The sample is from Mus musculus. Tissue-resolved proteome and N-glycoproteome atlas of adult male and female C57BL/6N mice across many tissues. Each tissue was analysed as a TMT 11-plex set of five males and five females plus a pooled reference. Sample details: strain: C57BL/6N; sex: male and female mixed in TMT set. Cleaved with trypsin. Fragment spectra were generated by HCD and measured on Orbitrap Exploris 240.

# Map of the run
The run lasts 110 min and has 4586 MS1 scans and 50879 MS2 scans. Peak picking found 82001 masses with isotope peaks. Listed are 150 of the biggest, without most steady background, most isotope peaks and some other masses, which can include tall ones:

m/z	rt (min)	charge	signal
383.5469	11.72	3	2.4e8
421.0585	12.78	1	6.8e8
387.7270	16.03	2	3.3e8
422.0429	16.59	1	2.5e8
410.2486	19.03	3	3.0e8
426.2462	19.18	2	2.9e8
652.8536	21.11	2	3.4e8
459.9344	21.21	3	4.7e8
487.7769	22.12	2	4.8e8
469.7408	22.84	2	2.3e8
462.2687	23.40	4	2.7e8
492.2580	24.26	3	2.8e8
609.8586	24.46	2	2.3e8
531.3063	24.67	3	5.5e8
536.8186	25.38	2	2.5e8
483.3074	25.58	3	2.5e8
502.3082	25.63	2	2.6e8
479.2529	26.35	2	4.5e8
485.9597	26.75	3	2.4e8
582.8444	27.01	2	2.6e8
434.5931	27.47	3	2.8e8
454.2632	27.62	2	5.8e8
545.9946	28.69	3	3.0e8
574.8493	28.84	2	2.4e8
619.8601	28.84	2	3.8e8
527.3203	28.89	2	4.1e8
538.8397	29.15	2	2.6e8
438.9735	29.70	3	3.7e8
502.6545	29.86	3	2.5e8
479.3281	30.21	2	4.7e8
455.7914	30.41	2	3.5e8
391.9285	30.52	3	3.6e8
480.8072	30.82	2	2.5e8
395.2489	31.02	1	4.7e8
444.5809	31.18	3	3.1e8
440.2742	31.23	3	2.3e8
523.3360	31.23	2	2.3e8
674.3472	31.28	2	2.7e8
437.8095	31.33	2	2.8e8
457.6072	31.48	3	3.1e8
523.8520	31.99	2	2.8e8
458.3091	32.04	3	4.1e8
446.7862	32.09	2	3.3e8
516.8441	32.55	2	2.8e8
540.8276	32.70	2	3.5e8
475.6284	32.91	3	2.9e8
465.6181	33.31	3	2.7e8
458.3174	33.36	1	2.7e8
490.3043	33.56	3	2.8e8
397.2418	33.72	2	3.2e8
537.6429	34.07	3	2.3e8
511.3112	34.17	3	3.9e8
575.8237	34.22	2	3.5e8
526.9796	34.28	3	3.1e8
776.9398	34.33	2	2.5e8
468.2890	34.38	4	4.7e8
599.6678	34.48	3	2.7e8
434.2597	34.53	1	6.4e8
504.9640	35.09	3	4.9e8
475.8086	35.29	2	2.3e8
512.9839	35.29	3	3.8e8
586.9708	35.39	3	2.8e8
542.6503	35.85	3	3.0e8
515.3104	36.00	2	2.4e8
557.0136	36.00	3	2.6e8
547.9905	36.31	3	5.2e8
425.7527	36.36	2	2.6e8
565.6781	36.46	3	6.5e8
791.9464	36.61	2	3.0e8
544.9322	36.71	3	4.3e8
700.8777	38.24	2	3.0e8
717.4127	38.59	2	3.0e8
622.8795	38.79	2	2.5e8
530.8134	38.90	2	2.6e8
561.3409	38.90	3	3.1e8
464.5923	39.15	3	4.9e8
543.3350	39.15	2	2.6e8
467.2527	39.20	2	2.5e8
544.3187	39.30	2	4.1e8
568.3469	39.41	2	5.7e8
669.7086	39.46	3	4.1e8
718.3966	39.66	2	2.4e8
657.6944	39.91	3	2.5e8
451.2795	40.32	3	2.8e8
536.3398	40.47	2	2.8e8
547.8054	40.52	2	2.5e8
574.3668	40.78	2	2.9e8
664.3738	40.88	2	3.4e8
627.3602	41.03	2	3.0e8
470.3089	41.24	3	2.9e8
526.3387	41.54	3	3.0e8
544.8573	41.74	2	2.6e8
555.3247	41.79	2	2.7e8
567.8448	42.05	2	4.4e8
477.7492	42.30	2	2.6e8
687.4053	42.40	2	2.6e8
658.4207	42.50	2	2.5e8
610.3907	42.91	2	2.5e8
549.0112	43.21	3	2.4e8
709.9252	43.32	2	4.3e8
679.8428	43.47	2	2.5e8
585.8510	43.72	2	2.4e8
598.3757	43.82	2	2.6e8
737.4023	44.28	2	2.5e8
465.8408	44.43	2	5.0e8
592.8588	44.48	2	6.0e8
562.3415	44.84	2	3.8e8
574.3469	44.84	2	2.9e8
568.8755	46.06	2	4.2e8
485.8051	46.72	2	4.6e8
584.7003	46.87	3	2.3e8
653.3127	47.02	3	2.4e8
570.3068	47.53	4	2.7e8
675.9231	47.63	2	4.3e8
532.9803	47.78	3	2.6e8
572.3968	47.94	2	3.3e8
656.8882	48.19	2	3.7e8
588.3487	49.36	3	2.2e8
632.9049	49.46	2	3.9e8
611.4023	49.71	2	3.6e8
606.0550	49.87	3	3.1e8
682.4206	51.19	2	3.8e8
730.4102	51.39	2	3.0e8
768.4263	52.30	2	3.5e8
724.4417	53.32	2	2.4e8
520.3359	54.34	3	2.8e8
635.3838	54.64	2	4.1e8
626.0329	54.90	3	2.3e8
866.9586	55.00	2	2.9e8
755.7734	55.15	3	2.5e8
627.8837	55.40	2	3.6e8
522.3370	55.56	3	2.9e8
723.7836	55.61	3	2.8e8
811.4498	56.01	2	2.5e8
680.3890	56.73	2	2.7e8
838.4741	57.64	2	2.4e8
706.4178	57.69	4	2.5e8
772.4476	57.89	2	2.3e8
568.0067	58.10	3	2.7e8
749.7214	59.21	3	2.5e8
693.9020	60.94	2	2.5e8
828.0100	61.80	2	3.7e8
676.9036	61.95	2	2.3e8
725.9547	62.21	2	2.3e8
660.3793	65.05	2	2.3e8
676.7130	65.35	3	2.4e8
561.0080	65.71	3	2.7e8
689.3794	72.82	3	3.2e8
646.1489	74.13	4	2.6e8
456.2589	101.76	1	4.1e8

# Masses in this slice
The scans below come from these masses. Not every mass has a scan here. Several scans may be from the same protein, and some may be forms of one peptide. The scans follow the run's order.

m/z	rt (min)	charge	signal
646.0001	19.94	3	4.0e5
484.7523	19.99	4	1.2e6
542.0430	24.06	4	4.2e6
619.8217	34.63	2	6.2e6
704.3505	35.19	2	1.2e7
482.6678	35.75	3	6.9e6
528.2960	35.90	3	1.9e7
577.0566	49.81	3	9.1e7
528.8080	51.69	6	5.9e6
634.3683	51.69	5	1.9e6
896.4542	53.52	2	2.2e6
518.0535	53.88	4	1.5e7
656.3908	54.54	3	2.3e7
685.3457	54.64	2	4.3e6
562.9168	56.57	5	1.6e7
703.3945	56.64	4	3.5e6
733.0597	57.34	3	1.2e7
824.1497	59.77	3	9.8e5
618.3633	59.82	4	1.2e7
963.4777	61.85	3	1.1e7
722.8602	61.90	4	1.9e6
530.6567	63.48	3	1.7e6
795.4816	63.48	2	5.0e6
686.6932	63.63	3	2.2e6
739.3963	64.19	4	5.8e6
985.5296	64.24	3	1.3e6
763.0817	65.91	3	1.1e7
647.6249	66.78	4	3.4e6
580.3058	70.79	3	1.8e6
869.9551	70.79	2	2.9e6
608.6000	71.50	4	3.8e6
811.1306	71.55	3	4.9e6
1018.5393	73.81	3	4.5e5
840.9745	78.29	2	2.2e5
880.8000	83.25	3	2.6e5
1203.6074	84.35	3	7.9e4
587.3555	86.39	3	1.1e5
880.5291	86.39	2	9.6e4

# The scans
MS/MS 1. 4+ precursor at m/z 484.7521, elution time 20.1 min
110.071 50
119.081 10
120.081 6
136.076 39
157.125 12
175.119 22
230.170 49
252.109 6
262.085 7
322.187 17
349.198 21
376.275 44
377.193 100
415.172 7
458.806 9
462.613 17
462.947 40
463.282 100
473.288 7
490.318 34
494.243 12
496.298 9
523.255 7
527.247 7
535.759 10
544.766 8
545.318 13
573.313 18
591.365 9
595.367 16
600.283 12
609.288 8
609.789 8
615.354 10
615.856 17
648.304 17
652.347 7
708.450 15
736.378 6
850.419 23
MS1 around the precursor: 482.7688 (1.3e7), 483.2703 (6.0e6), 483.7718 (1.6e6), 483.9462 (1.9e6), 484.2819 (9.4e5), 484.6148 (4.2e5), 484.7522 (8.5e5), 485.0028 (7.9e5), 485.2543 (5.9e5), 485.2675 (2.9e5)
Peptide call: RGYPVYNHTEQTNK[+229.1629], confident
From: Glycine N-acyltransferase-like protein (Gm4952, Q5FW57)
Fragment ions: 110.071 (H immonium), 136.076 (Y immonium), 230.170 (intact tag), 252.109 (NH internal), 349.198 (a3), 376.275 (y1), 377.193 (b3), 415.172 (YNH internal), 473.288 (y2-17), 490.318 (y2), 494.243 (b8^2), 523.255 (YPVY internal), 535.759 (b9-18^2), 544.766 (b9^2), 545.318 (a5), 573.313 (b5), 591.365 (y3), 600.283 (b10-18^2), 609.288 (b10^2), 609.789 (b10^2 13C), 736.378 (b6), 850.419 (b7)

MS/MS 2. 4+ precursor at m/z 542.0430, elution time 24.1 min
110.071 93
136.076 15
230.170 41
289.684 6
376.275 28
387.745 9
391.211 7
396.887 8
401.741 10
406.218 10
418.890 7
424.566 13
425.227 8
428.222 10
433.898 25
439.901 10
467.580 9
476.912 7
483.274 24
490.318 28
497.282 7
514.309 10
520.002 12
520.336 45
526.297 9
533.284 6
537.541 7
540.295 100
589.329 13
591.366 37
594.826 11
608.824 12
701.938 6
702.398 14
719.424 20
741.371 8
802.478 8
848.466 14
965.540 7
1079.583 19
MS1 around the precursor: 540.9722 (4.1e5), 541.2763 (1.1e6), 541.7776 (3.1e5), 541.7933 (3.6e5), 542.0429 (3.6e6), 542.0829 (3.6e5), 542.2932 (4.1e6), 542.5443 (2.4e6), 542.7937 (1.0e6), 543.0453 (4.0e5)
Compared with scan 1, the neutral mass is about 229.16 Da heavier. Recurring here: scan 1's y1, y2 and y3. Moved by the same mass, divided by the ion's charge: that scan's b5 to 802.478, b6 to 965.540, b7 to 1079.583, b8^2 to 608.824.
Peptide call: [+229.1629]-RGYPVYNHTEQTNK[+229.1629], confident
From: Glycine N-acyltransferase-like protein (Gm4952, Q5FW57)
Fragment ions: 110.071 (H immonium), 136.076 (Y immonium), 230.170 (intact tag), 376.275 (y1), 401.741 (b5^2), 406.218 (b8^3), 439.901 (b9^3), 483.274 (b6^2), 490.318 (y2), 537.541 (precursor-18^4), 540.295 (b7^2), 589.329 (b3-17), 591.366 (y3), 608.824 (b8^2), 702.398 (y4-17), 719.424 (y4), 802.478 (b5), 848.466 (y5), 965.540 (b6), 1079.583 (b7)

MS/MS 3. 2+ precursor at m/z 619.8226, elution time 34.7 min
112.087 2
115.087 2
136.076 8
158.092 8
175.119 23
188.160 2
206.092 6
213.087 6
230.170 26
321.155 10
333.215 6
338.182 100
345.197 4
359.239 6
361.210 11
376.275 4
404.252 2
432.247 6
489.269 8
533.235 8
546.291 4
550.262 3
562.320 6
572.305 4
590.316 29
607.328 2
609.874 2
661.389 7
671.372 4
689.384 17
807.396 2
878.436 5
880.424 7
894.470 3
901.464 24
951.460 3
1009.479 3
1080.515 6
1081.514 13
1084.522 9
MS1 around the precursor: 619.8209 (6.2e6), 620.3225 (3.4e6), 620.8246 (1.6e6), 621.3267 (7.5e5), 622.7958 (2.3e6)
Peptide call: [+229.1629]-MAGTVPDYR, confident
From: Glycine N-acyltransferase-like protein (Gm4952, Q5FW57)
Fragment ions: 112.087 (R-17 immonium), 136.076 (Y immonium), 158.092 (y1-17), 175.119 (y1), 213.087 (PD internal), 230.170 (intact tag), 321.155 (y2-17), 333.215 (a1), 338.182 (y2), 361.210 (b1), 404.252 (a2), 432.247 (b2), 489.269 (b3), 533.235 (y4-17), 550.262 (y4), 562.320 (a4), 572.305 (b4-18), 590.316 (b4), 661.389 (a5), 671.372 (b5-18), 689.384 (b5), 807.396 (y7), 878.436 (y8), 901.464 (b7)
Probably mixed in: [+229.1629]-DVYTGDALR [z=2] - 359.239 (y3), 607.328 (b3), 880.424 (b6), 894.470 (y8), 951.460 (b7)

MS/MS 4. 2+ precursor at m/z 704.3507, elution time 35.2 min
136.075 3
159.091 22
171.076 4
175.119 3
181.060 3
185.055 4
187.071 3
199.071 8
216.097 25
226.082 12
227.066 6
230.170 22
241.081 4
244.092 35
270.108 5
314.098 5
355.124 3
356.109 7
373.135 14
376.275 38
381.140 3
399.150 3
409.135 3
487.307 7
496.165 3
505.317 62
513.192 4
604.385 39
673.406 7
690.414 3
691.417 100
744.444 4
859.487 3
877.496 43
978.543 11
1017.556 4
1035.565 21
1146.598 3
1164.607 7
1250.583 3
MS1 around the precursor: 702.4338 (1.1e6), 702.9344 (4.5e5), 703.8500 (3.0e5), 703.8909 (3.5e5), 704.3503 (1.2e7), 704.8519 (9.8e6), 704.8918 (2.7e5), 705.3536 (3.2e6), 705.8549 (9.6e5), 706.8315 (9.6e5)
Peptide call: NEEGTWSVEK[+229.1629], confident
From: Selenium-binding protein 2 (Selenbp2, Q63836)
Fragment ions: 159.091 (W immonium), 187.071 (EG internal), 216.097 (a2), 226.082 (b2-18), 227.066 (b2-17), 230.170 (intact tag), 244.092 (b2), 355.124 (b3-18), 356.109 (b3-17), 373.135 (b3), 376.275 (y1), 487.307 (y2-18), 505.317 (y2), 513.192 (b5-18), 604.385 (y3), 673.406 (y4-18), 691.417 (y4), 859.487 (y5-18), 877.496 (y5), 978.543 (y6), 1017.556 (y7-18), 1035.565 (y7), 1146.598 (y8-18), 1164.607 (y8)

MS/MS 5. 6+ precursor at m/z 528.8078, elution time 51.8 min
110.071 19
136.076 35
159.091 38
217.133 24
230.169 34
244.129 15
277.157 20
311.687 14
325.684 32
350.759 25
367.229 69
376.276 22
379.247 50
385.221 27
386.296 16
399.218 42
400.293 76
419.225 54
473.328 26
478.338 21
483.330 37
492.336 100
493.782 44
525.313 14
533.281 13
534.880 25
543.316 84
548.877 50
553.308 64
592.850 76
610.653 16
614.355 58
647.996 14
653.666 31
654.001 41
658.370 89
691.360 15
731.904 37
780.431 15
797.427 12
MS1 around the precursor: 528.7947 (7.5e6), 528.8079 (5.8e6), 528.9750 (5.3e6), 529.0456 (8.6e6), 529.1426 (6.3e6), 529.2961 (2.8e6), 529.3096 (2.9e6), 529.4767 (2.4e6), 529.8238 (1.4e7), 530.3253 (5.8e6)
Peptide call: [+229.1629]-K[+229.1629]LVPSLLEDK[+229.1629]EYLDHQSGRPR, probable
From: Glycine N-acyltransferase-like protein (Gm4952, Q5FW57)
Fragment ions: 110.071 (H immonium), 136.076 (Y immonium), 230.169 (intact tag), 350.759 (b2^2), 400.293 (b3^2), 419.225 (y7^2), 483.330 (b5-18^2), 492.336 (b5^2), 533.281 (y9^2), 548.877 (b6^2), 610.653 (y13^3), 653.666 (y14^3), 654.001 (y14^3 13C), 691.360 (y15^3)

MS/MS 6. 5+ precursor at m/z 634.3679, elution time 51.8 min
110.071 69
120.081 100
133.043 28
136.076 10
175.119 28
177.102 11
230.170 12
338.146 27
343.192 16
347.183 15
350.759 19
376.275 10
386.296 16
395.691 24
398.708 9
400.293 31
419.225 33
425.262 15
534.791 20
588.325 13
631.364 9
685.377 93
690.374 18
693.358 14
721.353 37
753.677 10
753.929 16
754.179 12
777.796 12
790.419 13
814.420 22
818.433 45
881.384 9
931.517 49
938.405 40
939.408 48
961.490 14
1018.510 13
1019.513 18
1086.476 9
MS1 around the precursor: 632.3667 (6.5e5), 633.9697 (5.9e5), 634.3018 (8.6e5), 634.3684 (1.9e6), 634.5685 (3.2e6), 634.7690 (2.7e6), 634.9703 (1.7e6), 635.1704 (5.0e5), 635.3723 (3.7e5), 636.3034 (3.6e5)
Same neutral mass as scan 5, at another charge and at about the same time. Shared peaks include that scan's b2^2, b3^2 and y7^2.
Peptide call: [+229.1629]-K[+229.1629]LVPSLLEDK[+229.1629]EYLDHQSGRPR, possible
From: Glycine N-acyltransferase-like protein (Gm4952, Q5FW57), if the peptide is right
Fragment ions: 110.071 (H immonium), 136.076 (Y immonium), 175.119 (y1), 230.170 (intact tag), 350.759 (b2^2), 400.293 (b3^2), 419.225 (y7^2), 777.796 (b14^3), 790.419 (y18^3)

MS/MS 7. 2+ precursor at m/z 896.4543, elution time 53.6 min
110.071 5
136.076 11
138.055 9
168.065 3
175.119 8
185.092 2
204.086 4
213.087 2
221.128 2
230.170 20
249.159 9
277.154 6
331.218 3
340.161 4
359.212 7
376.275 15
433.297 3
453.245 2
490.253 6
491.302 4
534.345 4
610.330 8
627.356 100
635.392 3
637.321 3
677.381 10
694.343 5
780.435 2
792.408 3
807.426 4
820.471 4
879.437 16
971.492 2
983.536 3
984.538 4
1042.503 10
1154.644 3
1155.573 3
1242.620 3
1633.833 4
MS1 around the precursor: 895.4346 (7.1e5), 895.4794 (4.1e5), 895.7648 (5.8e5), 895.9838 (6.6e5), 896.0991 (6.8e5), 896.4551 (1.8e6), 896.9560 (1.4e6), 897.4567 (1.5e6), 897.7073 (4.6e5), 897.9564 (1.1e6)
Peptide call: LYATTSLYSDWDK[+229.1629], confident
From: Selenium-binding protein 2 (Selenbp2, Q63836)
Fragment ions: 136.076 (Y immonium), 230.170 (intact tag), 249.159 (a2), 277.154 (b2), 376.275 (y1), 491.302 (y2), 637.321 (b6), 677.381 (y3), 792.408 (y4), 879.437 (y5), 1042.503 (y6), 1242.620 (y8)

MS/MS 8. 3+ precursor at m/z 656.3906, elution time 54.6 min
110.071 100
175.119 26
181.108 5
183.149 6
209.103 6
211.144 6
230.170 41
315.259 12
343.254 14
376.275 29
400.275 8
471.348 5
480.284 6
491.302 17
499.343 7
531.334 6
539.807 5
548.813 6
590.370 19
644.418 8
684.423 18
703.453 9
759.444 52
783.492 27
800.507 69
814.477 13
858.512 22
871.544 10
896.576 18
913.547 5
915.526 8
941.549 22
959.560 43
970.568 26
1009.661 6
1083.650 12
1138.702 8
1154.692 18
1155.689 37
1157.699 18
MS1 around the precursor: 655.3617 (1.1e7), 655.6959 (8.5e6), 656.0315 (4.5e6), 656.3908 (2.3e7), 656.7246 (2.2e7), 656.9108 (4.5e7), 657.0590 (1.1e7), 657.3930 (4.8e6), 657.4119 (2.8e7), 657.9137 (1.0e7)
Peptide call: [+229.1629]-LSTLDVTHAPLVDK[+229.1629], confident
From: Glycine N-acyltransferase-like protein (Gm4952, Q5FW57)
Fragment ions: 110.071 (H immonium), 181.108 (HA-28 internal), 183.149 (PL-28 internal), 209.103 (HA internal), 211.144 (PL internal), 230.170 (intact tag), 315.259 (a1), 343.254 (b1), 376.275 (y1), 491.302 (y2), 531.334 (b3), 539.807 (b8-18^2), 548.813 (b8^2), 590.370 (y3), 644.418 (b4), 703.453 (y4), 759.444 (b5), 800.507 (y5), 858.512 (b6), 871.544 (y6), 941.549 (b7-18), 959.560 (b7)
Probably mixed in: [+229.1629]-LGVGGAVLLER [z=2] - 175.119 (y1), 400.275 (b2), 499.343 (b3), 684.423 (b6), 783.492 (b7), 814.477 (y8), 896.576 (b8), 913.547 (y9), 970.568 (y10), 1009.661 (b9), 1138.702 (b10)

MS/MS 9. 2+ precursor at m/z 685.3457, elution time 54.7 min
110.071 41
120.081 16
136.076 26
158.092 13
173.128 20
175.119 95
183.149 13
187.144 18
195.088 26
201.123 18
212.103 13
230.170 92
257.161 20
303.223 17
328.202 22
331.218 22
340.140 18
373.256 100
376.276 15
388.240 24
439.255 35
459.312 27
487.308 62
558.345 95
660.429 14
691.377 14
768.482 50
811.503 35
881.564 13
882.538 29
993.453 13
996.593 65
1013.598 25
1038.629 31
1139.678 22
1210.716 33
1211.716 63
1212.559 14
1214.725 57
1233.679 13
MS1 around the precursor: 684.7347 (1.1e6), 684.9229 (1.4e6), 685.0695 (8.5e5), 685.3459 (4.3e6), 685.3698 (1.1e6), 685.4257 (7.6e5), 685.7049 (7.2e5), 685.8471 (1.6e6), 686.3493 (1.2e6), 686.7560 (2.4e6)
Peptide call: [+229.1629]-FWQFGGNER, probable
From: Glycine N-acyltransferase-like protein (Gm4952, Q5FW57)
Fragment ions: 120.081 (F immonium), 158.092 (y1-17), 175.119 (y1), 230.170 (intact tag), 691.377 (b3), 993.453 (y8)
Probably mixed in: [+229.1629]-TGVAPIIDVVR [z=2] - 373.256 (y3), 388.240 (b2), 487.308 (b3), 558.345 (b4), 768.482 (b6), 811.503 (y7), 881.564 (b7), 882.538 (y8), 996.593 (b8), 1038.629 (y10)

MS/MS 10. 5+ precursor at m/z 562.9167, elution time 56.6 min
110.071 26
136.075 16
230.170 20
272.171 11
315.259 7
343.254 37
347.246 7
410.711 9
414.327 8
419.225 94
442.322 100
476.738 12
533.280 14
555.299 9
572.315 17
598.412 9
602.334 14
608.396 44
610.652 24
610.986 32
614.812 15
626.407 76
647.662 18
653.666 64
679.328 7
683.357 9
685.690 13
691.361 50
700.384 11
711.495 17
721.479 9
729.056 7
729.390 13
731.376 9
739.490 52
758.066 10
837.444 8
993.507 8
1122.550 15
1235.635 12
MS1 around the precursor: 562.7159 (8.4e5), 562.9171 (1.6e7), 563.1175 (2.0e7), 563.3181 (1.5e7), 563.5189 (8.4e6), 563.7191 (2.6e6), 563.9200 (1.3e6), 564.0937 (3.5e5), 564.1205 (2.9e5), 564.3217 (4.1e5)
Relative to scan 5, the neutral mass is about 357.26 Da lighter. Recurring here: scan 5's y7^2, y9^2, y13^3, y14^3 and y15^3.
Peptide call: [+229.1629]-LVPSLLEDK[+229.1629]EYLDHQSGRPR, confident
From: Glycine N-acyltransferase-like protein (Gm4952, Q5FW57)
Fragment ions: 110.071 (H immonium), 136.075 (Y immonium), 230.170 (intact tag), 272.171 (y2), 315.259 (a1), 343.254 (b1), 410.711 (y7-17^2), 414.327 (a2), 419.225 (y7^2), 442.322 (b2), 476.738 (y8^2), 533.280 (y9^2), 555.299 (y5-17), 572.315 (y12^3), 598.412 (a4), 602.334 (EDK[+229.1629] internal), 608.396 (b4-18), 610.652 (y13^3), 610.986 (y13^3 13C), 614.812 (y10^2), 626.407 (b4), 653.666 (y14^3), 679.328 (y11^2), 683.357 (y6-17), 691.361 (y15^3), 700.384 (y6), 711.495 (a5), 721.479 (b5-18), 729.056 (y16^3), 729.390 (y16^3 13C), 731.376 (EDK[+229.1629]E internal), 739.490 (b5), 758.066 (y17^3), 837.444 (y7)

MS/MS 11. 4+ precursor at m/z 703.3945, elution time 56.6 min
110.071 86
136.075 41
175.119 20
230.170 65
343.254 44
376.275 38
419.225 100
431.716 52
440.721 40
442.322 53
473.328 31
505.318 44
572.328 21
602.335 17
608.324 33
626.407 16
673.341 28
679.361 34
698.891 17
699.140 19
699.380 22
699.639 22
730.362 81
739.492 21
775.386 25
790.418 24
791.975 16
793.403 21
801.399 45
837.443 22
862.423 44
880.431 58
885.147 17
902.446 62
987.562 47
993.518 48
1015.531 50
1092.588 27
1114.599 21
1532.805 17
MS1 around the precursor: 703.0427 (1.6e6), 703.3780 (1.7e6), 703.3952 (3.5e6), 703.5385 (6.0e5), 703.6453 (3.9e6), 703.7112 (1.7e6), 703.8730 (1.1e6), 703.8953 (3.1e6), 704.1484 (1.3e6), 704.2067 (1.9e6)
The same neutral mass as scan 10, in a different charge state and at about the same time. Shared peaks include that scan's b1, b2, b4, b5, y7 and y7^2.
Peptide call: [+229.1629]-LVPSLLEDK[+229.1629]EYLDHQSGRPR, probable
From: Glycine N-acyltransferase-like protein (Gm4952, Q5FW57)
Fragment ions: 110.071 (H immonium), 136.075 (Y immonium), 175.119 (y1), 230.170 (intact tag), 343.254 (b1), 419.225 (y7^2), 442.322 (b2), 572.328 (y5), 602.335 (EDK[+229.1629] internal), 626.407 (b4), 698.891 (precursor-18^4), 699.140 (precursor-17^4), 739.492 (b5), 790.418 (y18^3), 791.975 (b10^2), 837.443 (y7), 987.562 (b13^2)

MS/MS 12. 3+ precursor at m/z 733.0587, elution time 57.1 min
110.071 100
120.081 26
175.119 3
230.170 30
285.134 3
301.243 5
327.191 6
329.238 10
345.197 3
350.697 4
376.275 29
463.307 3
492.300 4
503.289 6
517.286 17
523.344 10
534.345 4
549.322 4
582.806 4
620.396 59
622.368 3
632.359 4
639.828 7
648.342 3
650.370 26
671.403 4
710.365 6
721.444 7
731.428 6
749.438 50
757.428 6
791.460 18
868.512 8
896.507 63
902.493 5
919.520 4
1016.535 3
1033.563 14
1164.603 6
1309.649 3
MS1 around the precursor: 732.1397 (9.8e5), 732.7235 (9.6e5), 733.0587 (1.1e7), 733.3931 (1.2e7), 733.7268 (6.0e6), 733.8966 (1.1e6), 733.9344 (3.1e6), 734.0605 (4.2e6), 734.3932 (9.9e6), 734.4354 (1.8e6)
Peptide call: [+229.1629]-VYGTVFHMNQGNPFK[+229.1629], confident
From: Glycine N-acyltransferase-like protein (Gm4952, Q5FW57)
Fragment ions: 110.071 (H immonium), 120.081 (F immonium), 230.170 (intact tag), 285.134 (FH internal), 301.243 (a1), 329.238 (b1), 376.275 (y1), 492.300 (b2), 517.286 (b7^2), 523.344 (y2), 549.322 (b3), 582.806 (b8^2), 620.396 (y3), 632.359 (b4-18), 639.828 (b9^2), 650.370 (b4), 721.444 (a5), 731.428 (b5-18), 749.438 (b5), 791.460 (y5), 868.512 (a6), 896.507 (b6), 902.493 (y6-17), 919.520 (y6), 1016.535 (y7-17), 1033.563 (b7), 1164.603 (b8)

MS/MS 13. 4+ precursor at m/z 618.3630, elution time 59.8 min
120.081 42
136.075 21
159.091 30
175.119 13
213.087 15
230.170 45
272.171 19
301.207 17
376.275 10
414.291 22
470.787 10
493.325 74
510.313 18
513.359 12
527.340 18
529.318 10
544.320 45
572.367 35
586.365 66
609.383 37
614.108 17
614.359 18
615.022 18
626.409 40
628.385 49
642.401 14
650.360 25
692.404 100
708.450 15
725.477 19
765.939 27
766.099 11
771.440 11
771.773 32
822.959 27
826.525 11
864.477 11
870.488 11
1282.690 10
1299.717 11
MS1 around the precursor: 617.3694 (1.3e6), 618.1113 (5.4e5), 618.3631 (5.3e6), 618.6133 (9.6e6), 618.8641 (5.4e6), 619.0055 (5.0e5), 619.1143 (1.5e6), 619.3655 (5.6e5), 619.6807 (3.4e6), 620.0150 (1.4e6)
Peptide call: [+229.1629]-ALVDK[+229.1629]WPDFNTVVVRPR, confident
From: Glycine N-acyltransferase-like protein (Gm4952, Q5FW57)
Fragment ions: 120.081 (F immonium), 159.091 (W immonium), 175.119 (y1), 213.087 (PD internal), 230.170 (intact tag), 272.171 (y2), 301.207 (b1), 414.291 (b2), 470.787 (y8^2), 493.325 (b5^2), 510.313 (y4-17), 513.359 (b3), 527.340 (y4), 544.320 (y9^2), 586.365 (b6^2), 609.383 (y5-17), 614.108 (precursor-17^4), 614.359 (precursor-17^4 13C), 615.022 (y13^3), 626.409 (y5), 628.385 (b4), 650.360 (y11^2), 692.404 (b8^2), 708.450 (y6-17), 725.477 (y6), 765.939 (b9^2), 822.959 (b10^2), 826.525 (y7), 864.477 (b11-18^2), 1282.690 (y11-17), 1299.717 (y11)

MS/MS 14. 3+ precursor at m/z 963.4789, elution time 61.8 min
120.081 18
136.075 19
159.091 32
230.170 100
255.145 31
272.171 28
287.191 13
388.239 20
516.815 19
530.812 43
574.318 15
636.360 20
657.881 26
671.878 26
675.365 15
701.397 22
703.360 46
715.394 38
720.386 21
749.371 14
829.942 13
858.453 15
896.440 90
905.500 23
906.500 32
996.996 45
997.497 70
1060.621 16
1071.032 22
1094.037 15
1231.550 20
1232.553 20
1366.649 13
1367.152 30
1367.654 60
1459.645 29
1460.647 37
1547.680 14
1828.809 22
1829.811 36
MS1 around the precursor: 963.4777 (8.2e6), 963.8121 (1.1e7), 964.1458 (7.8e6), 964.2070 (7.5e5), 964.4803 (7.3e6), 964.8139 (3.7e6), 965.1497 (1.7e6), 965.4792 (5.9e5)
Peptide call: [+229.1629]-GTWEK[+229.1629]PGGASPMGYDFWYQPR, confident
From: Selenium-binding protein 2 (Selenbp2, Q63836)
Fragment ions: 120.081 (F immonium), 136.075 (Y immonium), 159.091 (W immonium), 230.170 (intact tag), 255.145 (y2-17), 272.171 (y2), 287.191 (b1), 388.239 (b2), 530.812 (b5^2), 574.318 (b3), 636.360 (b8^2), 671.878 (b9^2), 675.365 (a4), 703.360 (b4), 715.394 (b10^2), 749.371 (y5), 896.440 (y6), 996.996 (b15^2), 997.497 (b15^2 13C), 1060.621 (b5), 1231.550 (y9), 1232.553 (y9 13C), 1459.645 (y11), 1460.647 (y11 13C), 1828.809 (y16), 1829.811 (y16 13C)

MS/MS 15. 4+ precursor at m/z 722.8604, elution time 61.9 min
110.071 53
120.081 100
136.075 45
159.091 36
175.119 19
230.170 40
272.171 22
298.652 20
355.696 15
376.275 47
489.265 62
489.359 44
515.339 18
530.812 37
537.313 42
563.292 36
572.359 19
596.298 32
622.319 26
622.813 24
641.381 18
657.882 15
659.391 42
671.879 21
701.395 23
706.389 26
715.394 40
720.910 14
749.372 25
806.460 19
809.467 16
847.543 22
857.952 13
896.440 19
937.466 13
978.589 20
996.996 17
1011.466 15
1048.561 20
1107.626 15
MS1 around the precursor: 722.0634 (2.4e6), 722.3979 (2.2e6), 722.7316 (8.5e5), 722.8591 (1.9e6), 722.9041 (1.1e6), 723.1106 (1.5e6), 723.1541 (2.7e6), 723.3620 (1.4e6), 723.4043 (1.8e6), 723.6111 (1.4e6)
Same neutral mass as scan 14, in a different charge state and at about the same time. Recurring here: that scan's b5^2, b9^2, b10^2, b15^2, y2, y5 and y6.
Peptide call: [+229.1629]-GTWEK[+229.1629]PGGASPMGYDFWYQPR, confident
From: Selenium-binding protein 2 (Selenbp2, Q63836)
Fragment ions: 120.081 (F immonium), 136.075 (Y immonium), 159.091 (W immonium), 175.119 (y1), 230.170 (intact tag), 272.171 (y2), 530.812 (b5^2), 563.292 (y4), 641.381 (EK[+229.1629]PG internal), 671.879 (b9^2), 706.389 (b10-18^2), 715.394 (b10^2), 749.372 (y5), 857.952 (b13^2), 896.440 (y6), 996.996 (b15^2), 1011.466 (y7)
Probably mixed in: [+229.1629]-TAIGSFNGALSTVPVHEMGTTVIK[+229.1629] [z=4] - 376.275 (y1), 489.359 (y2), 515.339 (b3), 572.359 (b4), 659.391 (b5), 806.460 (b6), 847.543 (y6), 978.589 (y7), 1048.561 (b9), 1107.626 (y8)

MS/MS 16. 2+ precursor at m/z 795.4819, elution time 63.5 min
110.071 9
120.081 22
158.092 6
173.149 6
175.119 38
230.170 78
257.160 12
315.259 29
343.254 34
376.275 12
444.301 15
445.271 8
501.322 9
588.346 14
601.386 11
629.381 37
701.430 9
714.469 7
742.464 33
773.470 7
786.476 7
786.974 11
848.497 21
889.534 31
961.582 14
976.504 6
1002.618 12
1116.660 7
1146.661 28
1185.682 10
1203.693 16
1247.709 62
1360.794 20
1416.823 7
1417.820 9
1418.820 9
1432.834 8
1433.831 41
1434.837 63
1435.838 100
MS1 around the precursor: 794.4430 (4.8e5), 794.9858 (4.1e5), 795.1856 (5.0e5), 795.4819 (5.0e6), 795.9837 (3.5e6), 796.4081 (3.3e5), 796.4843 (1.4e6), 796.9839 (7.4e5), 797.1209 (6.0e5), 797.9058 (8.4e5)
Peptide call: [+229.1629]-LTGQIFLGGSIVR, confident
From: Selenium-binding protein 2 (Selenbp2, Q63836)
Fragment ions: 120.081 (F immonium), 158.092 (y1-17), 175.119 (y1), 230.170 (intact tag), 257.160 (y2-17), 315.259 (a1), 343.254 (b1), 444.301 (b2), 501.322 (b3), 588.346 (y6), 601.386 (a4), 629.381 (b4), 701.430 (y7), 714.469 (a5), 742.464 (b5), 786.476 (precursor-18^2), 786.974 (precursor-17^2), 848.497 (y8), 889.534 (b6), 961.582 (y9), 1002.618 (b7), 1116.660 (b9), 1146.661 (y11), 1185.682 (b10-18), 1203.693 (b10), 1247.709 (y12)

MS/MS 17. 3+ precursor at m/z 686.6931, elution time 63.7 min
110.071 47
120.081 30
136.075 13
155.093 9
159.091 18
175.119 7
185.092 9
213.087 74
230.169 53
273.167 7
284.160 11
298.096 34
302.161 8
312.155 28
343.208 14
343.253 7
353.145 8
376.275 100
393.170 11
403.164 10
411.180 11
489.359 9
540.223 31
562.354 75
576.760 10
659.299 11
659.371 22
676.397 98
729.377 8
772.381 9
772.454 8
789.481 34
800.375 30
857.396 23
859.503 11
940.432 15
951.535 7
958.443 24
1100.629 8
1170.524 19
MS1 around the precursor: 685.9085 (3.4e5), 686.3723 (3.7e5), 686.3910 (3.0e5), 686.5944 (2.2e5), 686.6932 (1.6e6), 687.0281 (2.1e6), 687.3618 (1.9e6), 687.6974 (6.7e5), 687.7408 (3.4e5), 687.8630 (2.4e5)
Peptide call: HC[+57.0215]LEFLGTPDVINWK[+229.1629], confident
From: Glycine N-acyltransferase-like protein (Gm4952, Q5FW57)
Fragment ions: 110.071 (H immonium), 120.081 (F immonium), 159.091 (W immonium), 185.092 (PD-28 internal), 213.087 (PD internal), 230.169 (intact tag), 273.167 (y2-17^2), 298.096 (b2), 312.155 (PDV internal), 376.275 (y1), 393.170 (b3-18), 403.164 (C[+57.0215]LE internal), 411.180 (b3), 540.223 (b4), 562.354 (y2), 576.760 (b10-18^2), 659.371 (y3-17), 676.397 (y3), 772.381 (a6), 772.454 (y4-17), 789.481 (y4), 800.375 (b6), 857.396 (b7), 940.432 (b8-18), 958.443 (b8), 1100.629 (y7), 1170.524 (b10)

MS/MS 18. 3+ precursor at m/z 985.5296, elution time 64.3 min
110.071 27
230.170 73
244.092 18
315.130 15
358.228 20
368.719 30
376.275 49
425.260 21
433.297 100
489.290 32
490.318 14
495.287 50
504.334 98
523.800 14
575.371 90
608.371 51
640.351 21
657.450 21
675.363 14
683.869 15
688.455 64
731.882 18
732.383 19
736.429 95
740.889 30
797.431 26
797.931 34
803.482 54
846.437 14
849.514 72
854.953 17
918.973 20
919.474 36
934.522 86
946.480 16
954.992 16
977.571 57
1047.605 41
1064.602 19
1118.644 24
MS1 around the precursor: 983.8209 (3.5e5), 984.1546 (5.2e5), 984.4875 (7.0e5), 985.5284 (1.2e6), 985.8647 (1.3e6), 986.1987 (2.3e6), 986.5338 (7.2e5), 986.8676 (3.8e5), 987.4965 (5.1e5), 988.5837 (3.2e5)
Peptide call: [+229.1629]-QHLQIQSSQSNLNEAIMDLAAGK[+229.1629], confident
From: Glycine N-acyltransferase-like protein (Gm4952, Q5FW57)
Fragment ions: 110.071 (H immonium), 230.170 (intact tag), 244.092 (NE internal), 315.130 (NEA internal), 358.228 (b1), 368.719 (b4^2), 376.275 (y1), 425.260 (b5^2), 433.297 (y2), 489.290 (b6^2), 495.287 (b2), 504.334 (y3), 523.800 (b7-18^2), 575.371 (y4), 608.371 (b3), 640.351 (b9^2), 683.869 (b10^2), 688.455 (y5), 731.882 (b11-18^2), 732.383 (b11-18^2 13C), 736.429 (b4), 740.889 (b11^2), 797.431 (b12^2), 797.931 (b12^2 13C), 803.482 (y6), 849.514 (b5), 918.973 (b14^2), 919.474 (b14^2 13C), 934.522 (y7), 977.571 (b6), 1047.605 (y8), 1064.602 (b7), 1118.644 (y9)

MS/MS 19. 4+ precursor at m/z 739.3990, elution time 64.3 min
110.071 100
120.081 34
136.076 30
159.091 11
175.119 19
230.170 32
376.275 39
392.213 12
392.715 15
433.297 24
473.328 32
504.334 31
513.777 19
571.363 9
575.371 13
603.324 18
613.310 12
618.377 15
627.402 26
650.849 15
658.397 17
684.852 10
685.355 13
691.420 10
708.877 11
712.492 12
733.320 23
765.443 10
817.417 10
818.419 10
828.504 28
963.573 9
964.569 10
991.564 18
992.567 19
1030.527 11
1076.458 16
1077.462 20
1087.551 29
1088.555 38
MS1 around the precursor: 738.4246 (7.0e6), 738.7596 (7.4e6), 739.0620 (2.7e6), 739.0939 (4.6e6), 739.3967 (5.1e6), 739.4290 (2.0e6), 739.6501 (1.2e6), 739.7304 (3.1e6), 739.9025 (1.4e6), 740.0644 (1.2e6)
The same neutral mass as scan 18, in a different charge state and at about the same time. The peaks in common include scan 18's y1, y2, y3 and y4.
Peptide call: [+229.1629]-QHLQIQSSQSNLNEAIMDLAAGK[+229.1629], possible
From: Glycine N-acyltransferase-like protein (Gm4952, Q5FW57), if the peptide is right
Fragment ions: 110.071 (H immonium), 230.170 (intact tag), 376.275 (y1), 433.297 (y2), 504.334 (y3), 575.371 (y4)
Probably mixed in: [+229.1629]-EVLSLGYHGNVVDLWER [z=3] - 175.119 (y1), 571.363 (b3), 603.324 (y4), 658.397 (b4), 817.417 (y6), 828.504 (b6), 991.564 (b7), 1030.527 (y8), 1087.551 (y9)

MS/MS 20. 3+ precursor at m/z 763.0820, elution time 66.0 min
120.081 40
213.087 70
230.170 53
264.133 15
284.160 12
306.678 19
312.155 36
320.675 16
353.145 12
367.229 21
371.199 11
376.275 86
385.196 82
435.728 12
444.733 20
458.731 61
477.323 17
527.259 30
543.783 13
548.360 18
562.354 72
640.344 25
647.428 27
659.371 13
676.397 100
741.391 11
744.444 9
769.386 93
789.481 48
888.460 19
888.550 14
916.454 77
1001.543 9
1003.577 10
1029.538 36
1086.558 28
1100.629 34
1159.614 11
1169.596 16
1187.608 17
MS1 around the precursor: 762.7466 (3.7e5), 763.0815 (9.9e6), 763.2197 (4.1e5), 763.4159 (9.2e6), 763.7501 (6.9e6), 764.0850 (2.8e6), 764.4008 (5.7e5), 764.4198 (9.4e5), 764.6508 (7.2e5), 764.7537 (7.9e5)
Compared with scan 17, the neutral mass is about 229.17 Da heavier. Shared peaks include that scan's y1, y2, y3, y4 and y7. Moved by the same mass: that scan's b2 to 527.259, b3 to 640.344, b4 to 769.386, b6 to 1029.538, b7 to 1086.558.
Peptide call: [+229.1629]-HC[+57.0215]LEFLGTPDVINWK[+229.1629], confident
From: Glycine N-acyltransferase-like protein (Gm4952, Q5FW57)
Fragment ions: 120.081 (F immonium), 213.087 (PD internal), 230.170 (intact tag), 264.133 (b2^2), 312.155 (PDV internal), 320.675 (b3^2), 367.229 (b1), 376.275 (y1), 385.196 (b4^2), 458.731 (b5^2), 527.259 (b2), 543.783 (b7^2), 562.354 (y2), 640.344 (b3), 659.371 (y3-17), 676.397 (y3), 741.391 (a4), 769.386 (b4), 789.481 (y4), 888.460 (a5), 888.550 (y5), 916.454 (b5), 1001.543 (a6), 1003.577 (y6), 1029.538 (b6), 1086.558 (b7), 1100.629 (y7), 1159.614 (a8), 1169.596 (b8-18), 1187.608 (b8)

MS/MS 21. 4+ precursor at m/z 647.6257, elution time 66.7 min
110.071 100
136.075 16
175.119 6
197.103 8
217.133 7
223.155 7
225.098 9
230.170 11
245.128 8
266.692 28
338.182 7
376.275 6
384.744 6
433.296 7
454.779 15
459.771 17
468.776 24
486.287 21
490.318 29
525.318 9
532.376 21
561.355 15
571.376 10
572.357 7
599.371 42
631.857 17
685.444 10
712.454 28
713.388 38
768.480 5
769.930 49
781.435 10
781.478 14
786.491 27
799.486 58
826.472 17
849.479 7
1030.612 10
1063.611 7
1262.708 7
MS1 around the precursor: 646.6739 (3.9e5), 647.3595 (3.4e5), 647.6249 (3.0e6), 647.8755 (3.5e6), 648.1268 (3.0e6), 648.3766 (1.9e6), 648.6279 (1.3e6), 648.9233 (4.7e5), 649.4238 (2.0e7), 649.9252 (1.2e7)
Peptide call: [+229.1629]-AQGLISHIIYAQTLAMDK[+229.1629]R, confident
From: Glycine N-acyltransferase-like protein (Gm4952, Q5FW57)
Fragment ions: 110.071 (H immonium), 136.075 (Y immonium), 175.119 (y1), 197.103 (SH-28 internal), 225.098 (SH internal), 230.170 (intact tag), 266.692 (y2^2), 338.182 (ISH internal), 459.771 (b7-18^2), 468.776 (b7^2), 486.287 (b3), 525.318 (b8^2), 532.376 (y2), 571.376 (a4), 599.371 (b4), 631.857 (y9^2), 712.454 (b5), 713.388 (y10^2), 769.930 (y11^2), 781.478 (b6-18), 799.486 (b6), 826.472 (y12^2), 849.479 (y5), 1063.611 (y7), 1262.708 (y9)

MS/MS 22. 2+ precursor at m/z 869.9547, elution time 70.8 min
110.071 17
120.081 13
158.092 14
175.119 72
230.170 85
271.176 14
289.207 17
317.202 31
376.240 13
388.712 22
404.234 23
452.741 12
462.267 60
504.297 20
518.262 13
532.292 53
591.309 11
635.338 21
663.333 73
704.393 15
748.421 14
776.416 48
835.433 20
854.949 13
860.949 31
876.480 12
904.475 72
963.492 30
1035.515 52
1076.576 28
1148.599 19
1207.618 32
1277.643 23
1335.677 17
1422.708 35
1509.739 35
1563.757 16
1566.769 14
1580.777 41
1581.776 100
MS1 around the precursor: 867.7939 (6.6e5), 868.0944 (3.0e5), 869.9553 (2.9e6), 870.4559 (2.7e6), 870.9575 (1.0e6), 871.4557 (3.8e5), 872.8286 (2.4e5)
Peptide call: [+229.1629]-SSQMLQMLESSLR, confident
From: Glycine N-acyltransferase-like protein (Gm4952, Q5FW57)
Fragment ions: 158.092 (y1-17), 175.119 (y1), 230.170 (intact tag), 271.176 (y2-17), 289.207 (a1), 317.202 (b1), 376.240 (a2), 404.234 (b2), 462.267 (y4), 504.297 (a3), 532.292 (b3), 591.309 (y5), 635.338 (a4), 663.333 (b4), 704.393 (y6), 748.421 (a5), 776.416 (b5), 835.433 (y7), 860.949 (precursor-18^2), 876.480 (a6), 904.475 (b6), 963.492 (y8), 1035.515 (b7), 1076.576 (y9), 1148.599 (b8), 1207.618 (y10), 1277.643 (b9), 1335.677 (y11), 1422.708 (y12)

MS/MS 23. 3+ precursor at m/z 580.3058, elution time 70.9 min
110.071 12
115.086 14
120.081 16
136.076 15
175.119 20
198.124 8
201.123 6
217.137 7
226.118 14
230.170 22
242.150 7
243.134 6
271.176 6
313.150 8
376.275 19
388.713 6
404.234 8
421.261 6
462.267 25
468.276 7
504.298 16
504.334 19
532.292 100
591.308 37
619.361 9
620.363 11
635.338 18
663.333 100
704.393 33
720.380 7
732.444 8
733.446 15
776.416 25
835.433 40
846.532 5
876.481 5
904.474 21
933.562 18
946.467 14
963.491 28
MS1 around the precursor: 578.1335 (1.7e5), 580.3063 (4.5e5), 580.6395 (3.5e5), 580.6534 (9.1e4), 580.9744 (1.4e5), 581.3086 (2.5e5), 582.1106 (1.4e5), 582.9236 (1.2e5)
The same neutral mass as scan 22, in a different charge state and at about the same time. Recurring here: scan 22's b5, b6, y1, y4, y5, y6, y7 and y8.
Peptide call: [+229.1629]-SSQMLQMLESSLR, confident
From: Glycine N-acyltransferase-like protein (Gm4952, Q5FW57)
Fragment ions: 175.119 (y1), 201.123 (SL internal), 230.170 (intact tag), 242.150 (LQ internal), 243.134 (LE internal), 271.176 (y2-17), 404.234 (b2), 462.267 (y4), 504.298 (a3), 532.292 (b3), 591.308 (y5), 635.338 (a4), 663.333 (b4), 704.393 (y6), 776.416 (b5), 835.433 (y7), 876.481 (a6), 904.474 (b6), 946.467 (y8-17), 963.491 (y8)

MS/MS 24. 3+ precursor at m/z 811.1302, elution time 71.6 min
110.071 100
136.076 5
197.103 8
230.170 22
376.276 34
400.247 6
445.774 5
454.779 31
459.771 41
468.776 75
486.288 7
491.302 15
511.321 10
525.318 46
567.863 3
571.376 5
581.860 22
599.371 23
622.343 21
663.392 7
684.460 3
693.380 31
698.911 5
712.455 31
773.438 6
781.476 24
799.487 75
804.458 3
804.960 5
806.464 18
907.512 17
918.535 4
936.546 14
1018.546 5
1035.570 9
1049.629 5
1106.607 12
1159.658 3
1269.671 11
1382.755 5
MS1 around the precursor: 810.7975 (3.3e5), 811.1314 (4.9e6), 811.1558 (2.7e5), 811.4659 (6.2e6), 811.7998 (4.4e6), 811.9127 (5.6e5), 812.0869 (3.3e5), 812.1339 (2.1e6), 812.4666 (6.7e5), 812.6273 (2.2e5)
Relative to scan 21, this peptide measures about 156.10 Da lighter. Recurring here: that scan's b3, b4, b5, b6, b7^2 and b8^2. Shifted by that mass: that scan's y2 to 376.276 (y1 here), y5 to 693.380 (y4 here), y7 to 907.512 (y6 here), y9 to 1106.607 (y8 here).
Peptide call: [+229.1629]-AQGLISHIIYAQTLAMDK[+229.1629], confident
From: Glycine N-acyltransferase-like protein (Gm4952, Q5FW57)
Fragment ions: 110.071 (H immonium), 136.076 (Y immonium), 230.170 (intact tag), 376.276 (y1), 459.771 (b7-18^2), 468.776 (b7^2), 486.288 (b3), 491.302 (y2), 525.318 (b8^2), 571.376 (a4), 581.860 (b9^2), 599.371 (b4), 622.343 (y3), 663.392 (b10^2), 684.460 (a5), 693.380 (y4), 698.911 (b11^2), 712.455 (b5), 781.476 (b6-18), 799.487 (b6), 804.458 (b13-18^2), 804.960 (b13-18^2 13C), 806.464 (y5), 907.512 (y6), 918.535 (b7-18), 936.546 (b7), 1018.546 (y7-17), 1035.570 (y7), 1049.629 (b8), 1106.607 (y8), 1269.671 (y9), 1382.755 (y10)

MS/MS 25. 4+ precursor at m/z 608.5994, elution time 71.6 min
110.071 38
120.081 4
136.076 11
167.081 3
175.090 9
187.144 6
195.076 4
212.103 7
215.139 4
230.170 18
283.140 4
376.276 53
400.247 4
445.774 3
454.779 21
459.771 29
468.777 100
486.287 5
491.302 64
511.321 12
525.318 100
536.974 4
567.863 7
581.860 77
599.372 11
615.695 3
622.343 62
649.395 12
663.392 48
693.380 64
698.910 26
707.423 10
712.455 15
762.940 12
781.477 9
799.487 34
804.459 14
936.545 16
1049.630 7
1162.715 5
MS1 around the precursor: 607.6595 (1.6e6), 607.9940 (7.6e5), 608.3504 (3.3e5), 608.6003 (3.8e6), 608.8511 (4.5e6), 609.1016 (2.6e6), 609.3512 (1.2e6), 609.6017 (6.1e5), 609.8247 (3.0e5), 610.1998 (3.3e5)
Same neutral mass as scan 24, in a different charge state and at about the same time. Shared peaks include that scan's b8^2, b9^2, b10^2, b11^2, y1, y2, y3 and y4.
Peptide call: [+229.1629]-AQGLISHIIYAQTLAMDK[+229.1629], confident
From: Glycine N-acyltransferase-like protein (Gm4952, Q5FW57)
Fragment ions: 110.071 (H immonium), 136.076 (Y immonium), 187.144 (TL-28 internal), 215.139 (TL internal), 230.170 (intact tag), 376.276 (y1), 459.771 (b7-18^2), 468.777 (b7^2), 486.287 (b3), 491.302 (y2), 525.318 (b8^2), 581.860 (b9^2), 599.372 (b4), 622.343 (y3), 663.392 (b10^2), 693.380 (y4), 698.910 (b11^2), 712.455 (b5), 762.940 (b12^2), 781.477 (b6-18), 799.487 (b6), 804.459 (b13-18^2), 936.545 (b7), 1049.630 (b8), 1162.715 (b9)

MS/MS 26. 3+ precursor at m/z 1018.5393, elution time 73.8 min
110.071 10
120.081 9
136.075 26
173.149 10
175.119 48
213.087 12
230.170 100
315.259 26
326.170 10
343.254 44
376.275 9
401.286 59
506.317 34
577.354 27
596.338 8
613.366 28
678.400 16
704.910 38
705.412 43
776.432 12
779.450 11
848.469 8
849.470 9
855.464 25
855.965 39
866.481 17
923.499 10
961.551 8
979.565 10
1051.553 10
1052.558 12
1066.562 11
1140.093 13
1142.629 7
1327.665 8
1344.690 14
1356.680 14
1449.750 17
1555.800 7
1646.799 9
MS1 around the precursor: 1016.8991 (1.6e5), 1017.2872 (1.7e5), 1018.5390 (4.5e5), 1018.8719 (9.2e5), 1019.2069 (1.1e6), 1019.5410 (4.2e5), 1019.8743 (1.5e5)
Peptide call: [+229.1629]-LYATTSLYSDWDK[+229.1629]QFYPDLIR, confident
From: Selenium-binding protein 2 (Selenbp2, Q63836)
Fragment ions: 120.081 (F immonium), 136.075 (Y immonium), 175.119 (y1), 213.087 (PD internal), 230.170 (intact tag), 315.259 (a1), 326.170 (PDL internal), 343.254 (b1), 401.286 (y3), 506.317 (b2), 577.354 (b3), 596.338 (y5-17), 613.366 (y5), 678.400 (b4), 704.910 (y9^2), 705.412 (y9^2 13C), 776.432 (y6), 779.450 (b5), 848.469 (b6-18), 849.470 (b6-18 13C), 855.464 (y11^2), 855.965 (y11^2 13C), 866.481 (b6), 923.499 (y7), 961.551 (b7-18), 979.565 (b7), 1051.553 (y8), 1052.558 (y8 13C), 1142.629 (b8), 1344.690 (b10)

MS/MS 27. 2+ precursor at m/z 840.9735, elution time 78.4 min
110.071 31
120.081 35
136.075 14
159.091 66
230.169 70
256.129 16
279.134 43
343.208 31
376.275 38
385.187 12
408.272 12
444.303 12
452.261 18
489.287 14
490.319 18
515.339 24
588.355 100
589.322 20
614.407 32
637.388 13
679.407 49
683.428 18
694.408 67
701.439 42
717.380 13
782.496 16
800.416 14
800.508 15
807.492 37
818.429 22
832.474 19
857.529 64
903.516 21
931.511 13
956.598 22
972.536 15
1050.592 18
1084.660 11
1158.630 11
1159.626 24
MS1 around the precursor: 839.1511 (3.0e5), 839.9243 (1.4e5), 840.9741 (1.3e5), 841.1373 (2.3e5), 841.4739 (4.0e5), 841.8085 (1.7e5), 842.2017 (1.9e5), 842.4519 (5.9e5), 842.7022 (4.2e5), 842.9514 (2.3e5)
Peptide call: no confident match

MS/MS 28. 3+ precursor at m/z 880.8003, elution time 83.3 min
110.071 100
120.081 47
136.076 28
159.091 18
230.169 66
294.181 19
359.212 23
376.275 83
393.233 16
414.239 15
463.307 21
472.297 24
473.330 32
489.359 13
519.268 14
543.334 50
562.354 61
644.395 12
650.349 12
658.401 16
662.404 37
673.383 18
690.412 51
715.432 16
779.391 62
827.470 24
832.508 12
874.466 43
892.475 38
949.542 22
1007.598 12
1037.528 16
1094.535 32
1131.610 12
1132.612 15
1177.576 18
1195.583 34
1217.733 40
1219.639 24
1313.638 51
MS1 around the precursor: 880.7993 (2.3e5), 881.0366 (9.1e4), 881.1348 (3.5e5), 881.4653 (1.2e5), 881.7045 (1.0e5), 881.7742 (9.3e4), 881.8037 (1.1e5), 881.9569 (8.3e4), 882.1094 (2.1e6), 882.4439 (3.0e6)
Peptide call: [+229.1629]-YWAEISDTIISGTFHQWK[+229.1629], confident
From: Sigma non-opioid intracellular receptor 1 (Sigmar1, O55242)
Fragment ions: 110.071 (H immonium), 120.081 (F immonium), 136.076 (Y immonium), 159.091 (W immonium), 230.169 (intact tag), 376.275 (y1), 393.233 (b1), 414.239 (y4^2), 562.354 (y2), 650.349 (b3), 673.383 (y3-17), 690.412 (y3), 779.391 (b4), 827.470 (y4), 874.466 (b5-18), 892.475 (b5), 1094.535 (b7), 1132.612 (y7), 1177.576 (b8-18), 1195.583 (b8), 1219.639 (y8)

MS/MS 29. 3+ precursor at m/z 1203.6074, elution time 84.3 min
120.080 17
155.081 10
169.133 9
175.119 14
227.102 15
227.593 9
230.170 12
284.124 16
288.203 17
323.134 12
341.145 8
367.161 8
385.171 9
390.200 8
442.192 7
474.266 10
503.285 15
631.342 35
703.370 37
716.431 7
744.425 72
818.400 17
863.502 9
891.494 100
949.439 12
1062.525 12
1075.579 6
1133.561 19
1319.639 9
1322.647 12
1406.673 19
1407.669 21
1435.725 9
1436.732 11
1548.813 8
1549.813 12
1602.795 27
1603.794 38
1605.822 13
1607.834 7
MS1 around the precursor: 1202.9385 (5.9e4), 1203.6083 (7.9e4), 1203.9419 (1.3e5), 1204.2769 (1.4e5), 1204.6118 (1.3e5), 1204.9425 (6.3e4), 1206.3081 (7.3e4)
Peptide call: [+229.1629]-C[+57.0215]IQIFPSSC[+57.0215]LLGP[+15.9949]EGTPVSWALMDQTGEIR via the M+1 peak, probable
From: Glycine N-acyltransferase-like protein (Gm4952, Q5FW57)
Fragment ions: 120.080 (F immonium), 175.119 (y1), 230.170 (intact tag), 288.203 (y2), 385.171 (EGTP internal), 390.200 (b1), 474.266 (y4), 503.285 (b2), 631.342 (b3), 703.370 (y6), 716.431 (a4), 744.425 (b4), 818.400 (y7), 863.502 (a5), 891.494 (b5), 949.439 (y8), 1062.525 (y9), 1075.579 (b7), 1133.561 (y10), 1319.639 (y11), 1322.647 (b9), 1406.673 (y12), 1407.669 (y12 13C), 1435.725 (b10), 1436.732 (b10 13C), 1548.813 (b11), 1549.813 (b11 13C), 1602.795 (y14), 1603.794 (y14 13C), 1605.822 (b12)

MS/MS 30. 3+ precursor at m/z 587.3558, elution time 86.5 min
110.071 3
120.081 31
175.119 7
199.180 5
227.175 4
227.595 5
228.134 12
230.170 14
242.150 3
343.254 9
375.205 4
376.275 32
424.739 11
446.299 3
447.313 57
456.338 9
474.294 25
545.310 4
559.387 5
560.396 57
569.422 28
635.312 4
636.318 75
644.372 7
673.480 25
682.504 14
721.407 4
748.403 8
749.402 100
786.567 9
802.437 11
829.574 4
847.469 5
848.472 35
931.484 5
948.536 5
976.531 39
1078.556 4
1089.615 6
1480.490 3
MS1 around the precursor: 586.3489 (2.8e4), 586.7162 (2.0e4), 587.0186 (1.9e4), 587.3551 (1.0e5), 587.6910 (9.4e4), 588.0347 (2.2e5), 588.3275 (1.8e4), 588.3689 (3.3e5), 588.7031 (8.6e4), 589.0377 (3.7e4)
Peptide call: [+229.1629]-ILLIFEGTNEILR, confident
From: Complex I assembly factor ACAD9, mitochondrial (Acad9, Q8JZN5)
Fragment ions: 120.081 (F immonium), 175.119 (y1), 230.170 (intact tag), 343.254 (b1), 456.338 (b2), 569.422 (b3), 644.372 (y5), 682.504 (b4), 802.437 (y7), 829.574 (b5), 931.484 (y8), 1078.556 (y9)

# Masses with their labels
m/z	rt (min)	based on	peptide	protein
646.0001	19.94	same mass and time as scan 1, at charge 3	RGYPVYNHTEQTNK[+229.1629]	Gm4952
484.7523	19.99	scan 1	RGYPVYNHTEQTNK[+229.1629]	Gm4952
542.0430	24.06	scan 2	[+229.1629]-RGYPVYNHTEQTNK[+229.1629]	Gm4952
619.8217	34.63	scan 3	[+229.1629]-MAGTVPDYR	Gm4952
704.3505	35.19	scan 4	NEEGTWSVEK[+229.1629]	Selenbp2
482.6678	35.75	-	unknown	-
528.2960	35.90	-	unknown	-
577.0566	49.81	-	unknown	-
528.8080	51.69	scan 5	[+229.1629]-K[+229.1629]LVPSLLEDK[+229.1629]EYLDHQSGRPR	Gm4952
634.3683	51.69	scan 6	[+229.1629]-K[+229.1629]LVPSLLEDK[+229.1629]EYLDHQSGRPR (uncertain)	Gm4952, if the peptide is right
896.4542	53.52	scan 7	LYATTSLYSDWDK[+229.1629]	Selenbp2
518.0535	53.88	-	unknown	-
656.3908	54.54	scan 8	[+229.1629]-LSTLDVTHAPLVDK[+229.1629]	Gm4952
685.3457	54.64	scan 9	[+229.1629]-FWQFGGNER	Gm4952
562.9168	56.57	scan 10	[+229.1629]-LVPSLLEDK[+229.1629]EYLDHQSGRPR	Gm4952
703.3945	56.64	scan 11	[+229.1629]-LVPSLLEDK[+229.1629]EYLDHQSGRPR	Gm4952
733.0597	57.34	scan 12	[+229.1629]-VYGTVFHMNQGNPFK[+229.1629]	Gm4952
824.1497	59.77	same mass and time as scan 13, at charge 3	[+229.1629]-ALVDK[+229.1629]WPDFNTVVVRPR	Gm4952
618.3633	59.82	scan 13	[+229.1629]-ALVDK[+229.1629]WPDFNTVVVRPR	Gm4952
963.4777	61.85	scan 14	[+229.1629]-GTWEK[+229.1629]PGGASPMGYDFWYQPR	Selenbp2
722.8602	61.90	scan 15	[+229.1629]-GTWEK[+229.1629]PGGASPMGYDFWYQPR	Selenbp2
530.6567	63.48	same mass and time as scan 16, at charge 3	[+229.1629]-LTGQIFLGGSIVR	Selenbp2
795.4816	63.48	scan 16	[+229.1629]-LTGQIFLGGSIVR	Selenbp2
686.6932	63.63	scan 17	HC[+57.0215]LEFLGTPDVINWK[+229.1629]	Gm4952
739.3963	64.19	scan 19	[+229.1629]-QHLQIQSSQSNLNEAIMDLAAGK[+229.1629] (uncertain)	Gm4952, if the peptide is right
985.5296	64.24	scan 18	[+229.1629]-QHLQIQSSQSNLNEAIMDLAAGK[+229.1629]	Gm4952
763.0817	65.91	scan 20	[+229.1629]-HC[+57.0215]LEFLGTPDVINWK[+229.1629]	Gm4952
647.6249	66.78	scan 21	[+229.1629]-AQGLISHIIYAQTLAMDK[+229.1629]R	Gm4952
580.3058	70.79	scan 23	[+229.1629]-SSQMLQMLESSLR	Gm4952
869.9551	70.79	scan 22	[+229.1629]-SSQMLQMLESSLR	Gm4952
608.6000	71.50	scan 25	[+229.1629]-AQGLISHIIYAQTLAMDK[+229.1629]	Gm4952
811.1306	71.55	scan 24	[+229.1629]-AQGLISHIIYAQTLAMDK[+229.1629]	Gm4952
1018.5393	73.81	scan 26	[+229.1629]-LYATTSLYSDWDK[+229.1629]QFYPDLIR	Selenbp2
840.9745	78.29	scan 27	unknown	-
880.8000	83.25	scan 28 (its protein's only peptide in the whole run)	[+229.1629]-YWAEISDTIISGTFHQWK[+229.1629]	Sigmar1 (rests on one peptide)
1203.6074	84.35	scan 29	[+229.1629]-C[+57.0215]IQIFPSSC[+57.0215]LLGP[+15.9949]EGTPVSWALMDQTGEIR via the M+1 peak	Gm4952
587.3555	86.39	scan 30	[+229.1629]-ILLIFEGTNEILR	Acad9
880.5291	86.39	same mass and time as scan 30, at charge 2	[+229.1629]-ILLIFEGTNEILR	Acad9

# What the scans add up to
- Scans 1, 2, 3, 5, 8, 9, 10, 11, 12, 13, 17, 18, 20, 21, 22, 23, 24, 25 and 29: 14 peptides of Glycine N-acyltransferase-like protein (Gm4952, Q5FW57). These scans cover residues 6-18, 27-41, 44-60, 84-121, 141-161, 170-192 and 200-270 of its 296 residues. Scans 6 and 19 may belong here too.
- Scans 4, 7, 14, 15, 16 and 26: 5 peptides of Selenium-binding protein 2 (Selenbp2, Q63836). These scans cover residues 175-195, 280-289, 345-357 and 399-419 of its 472 residues.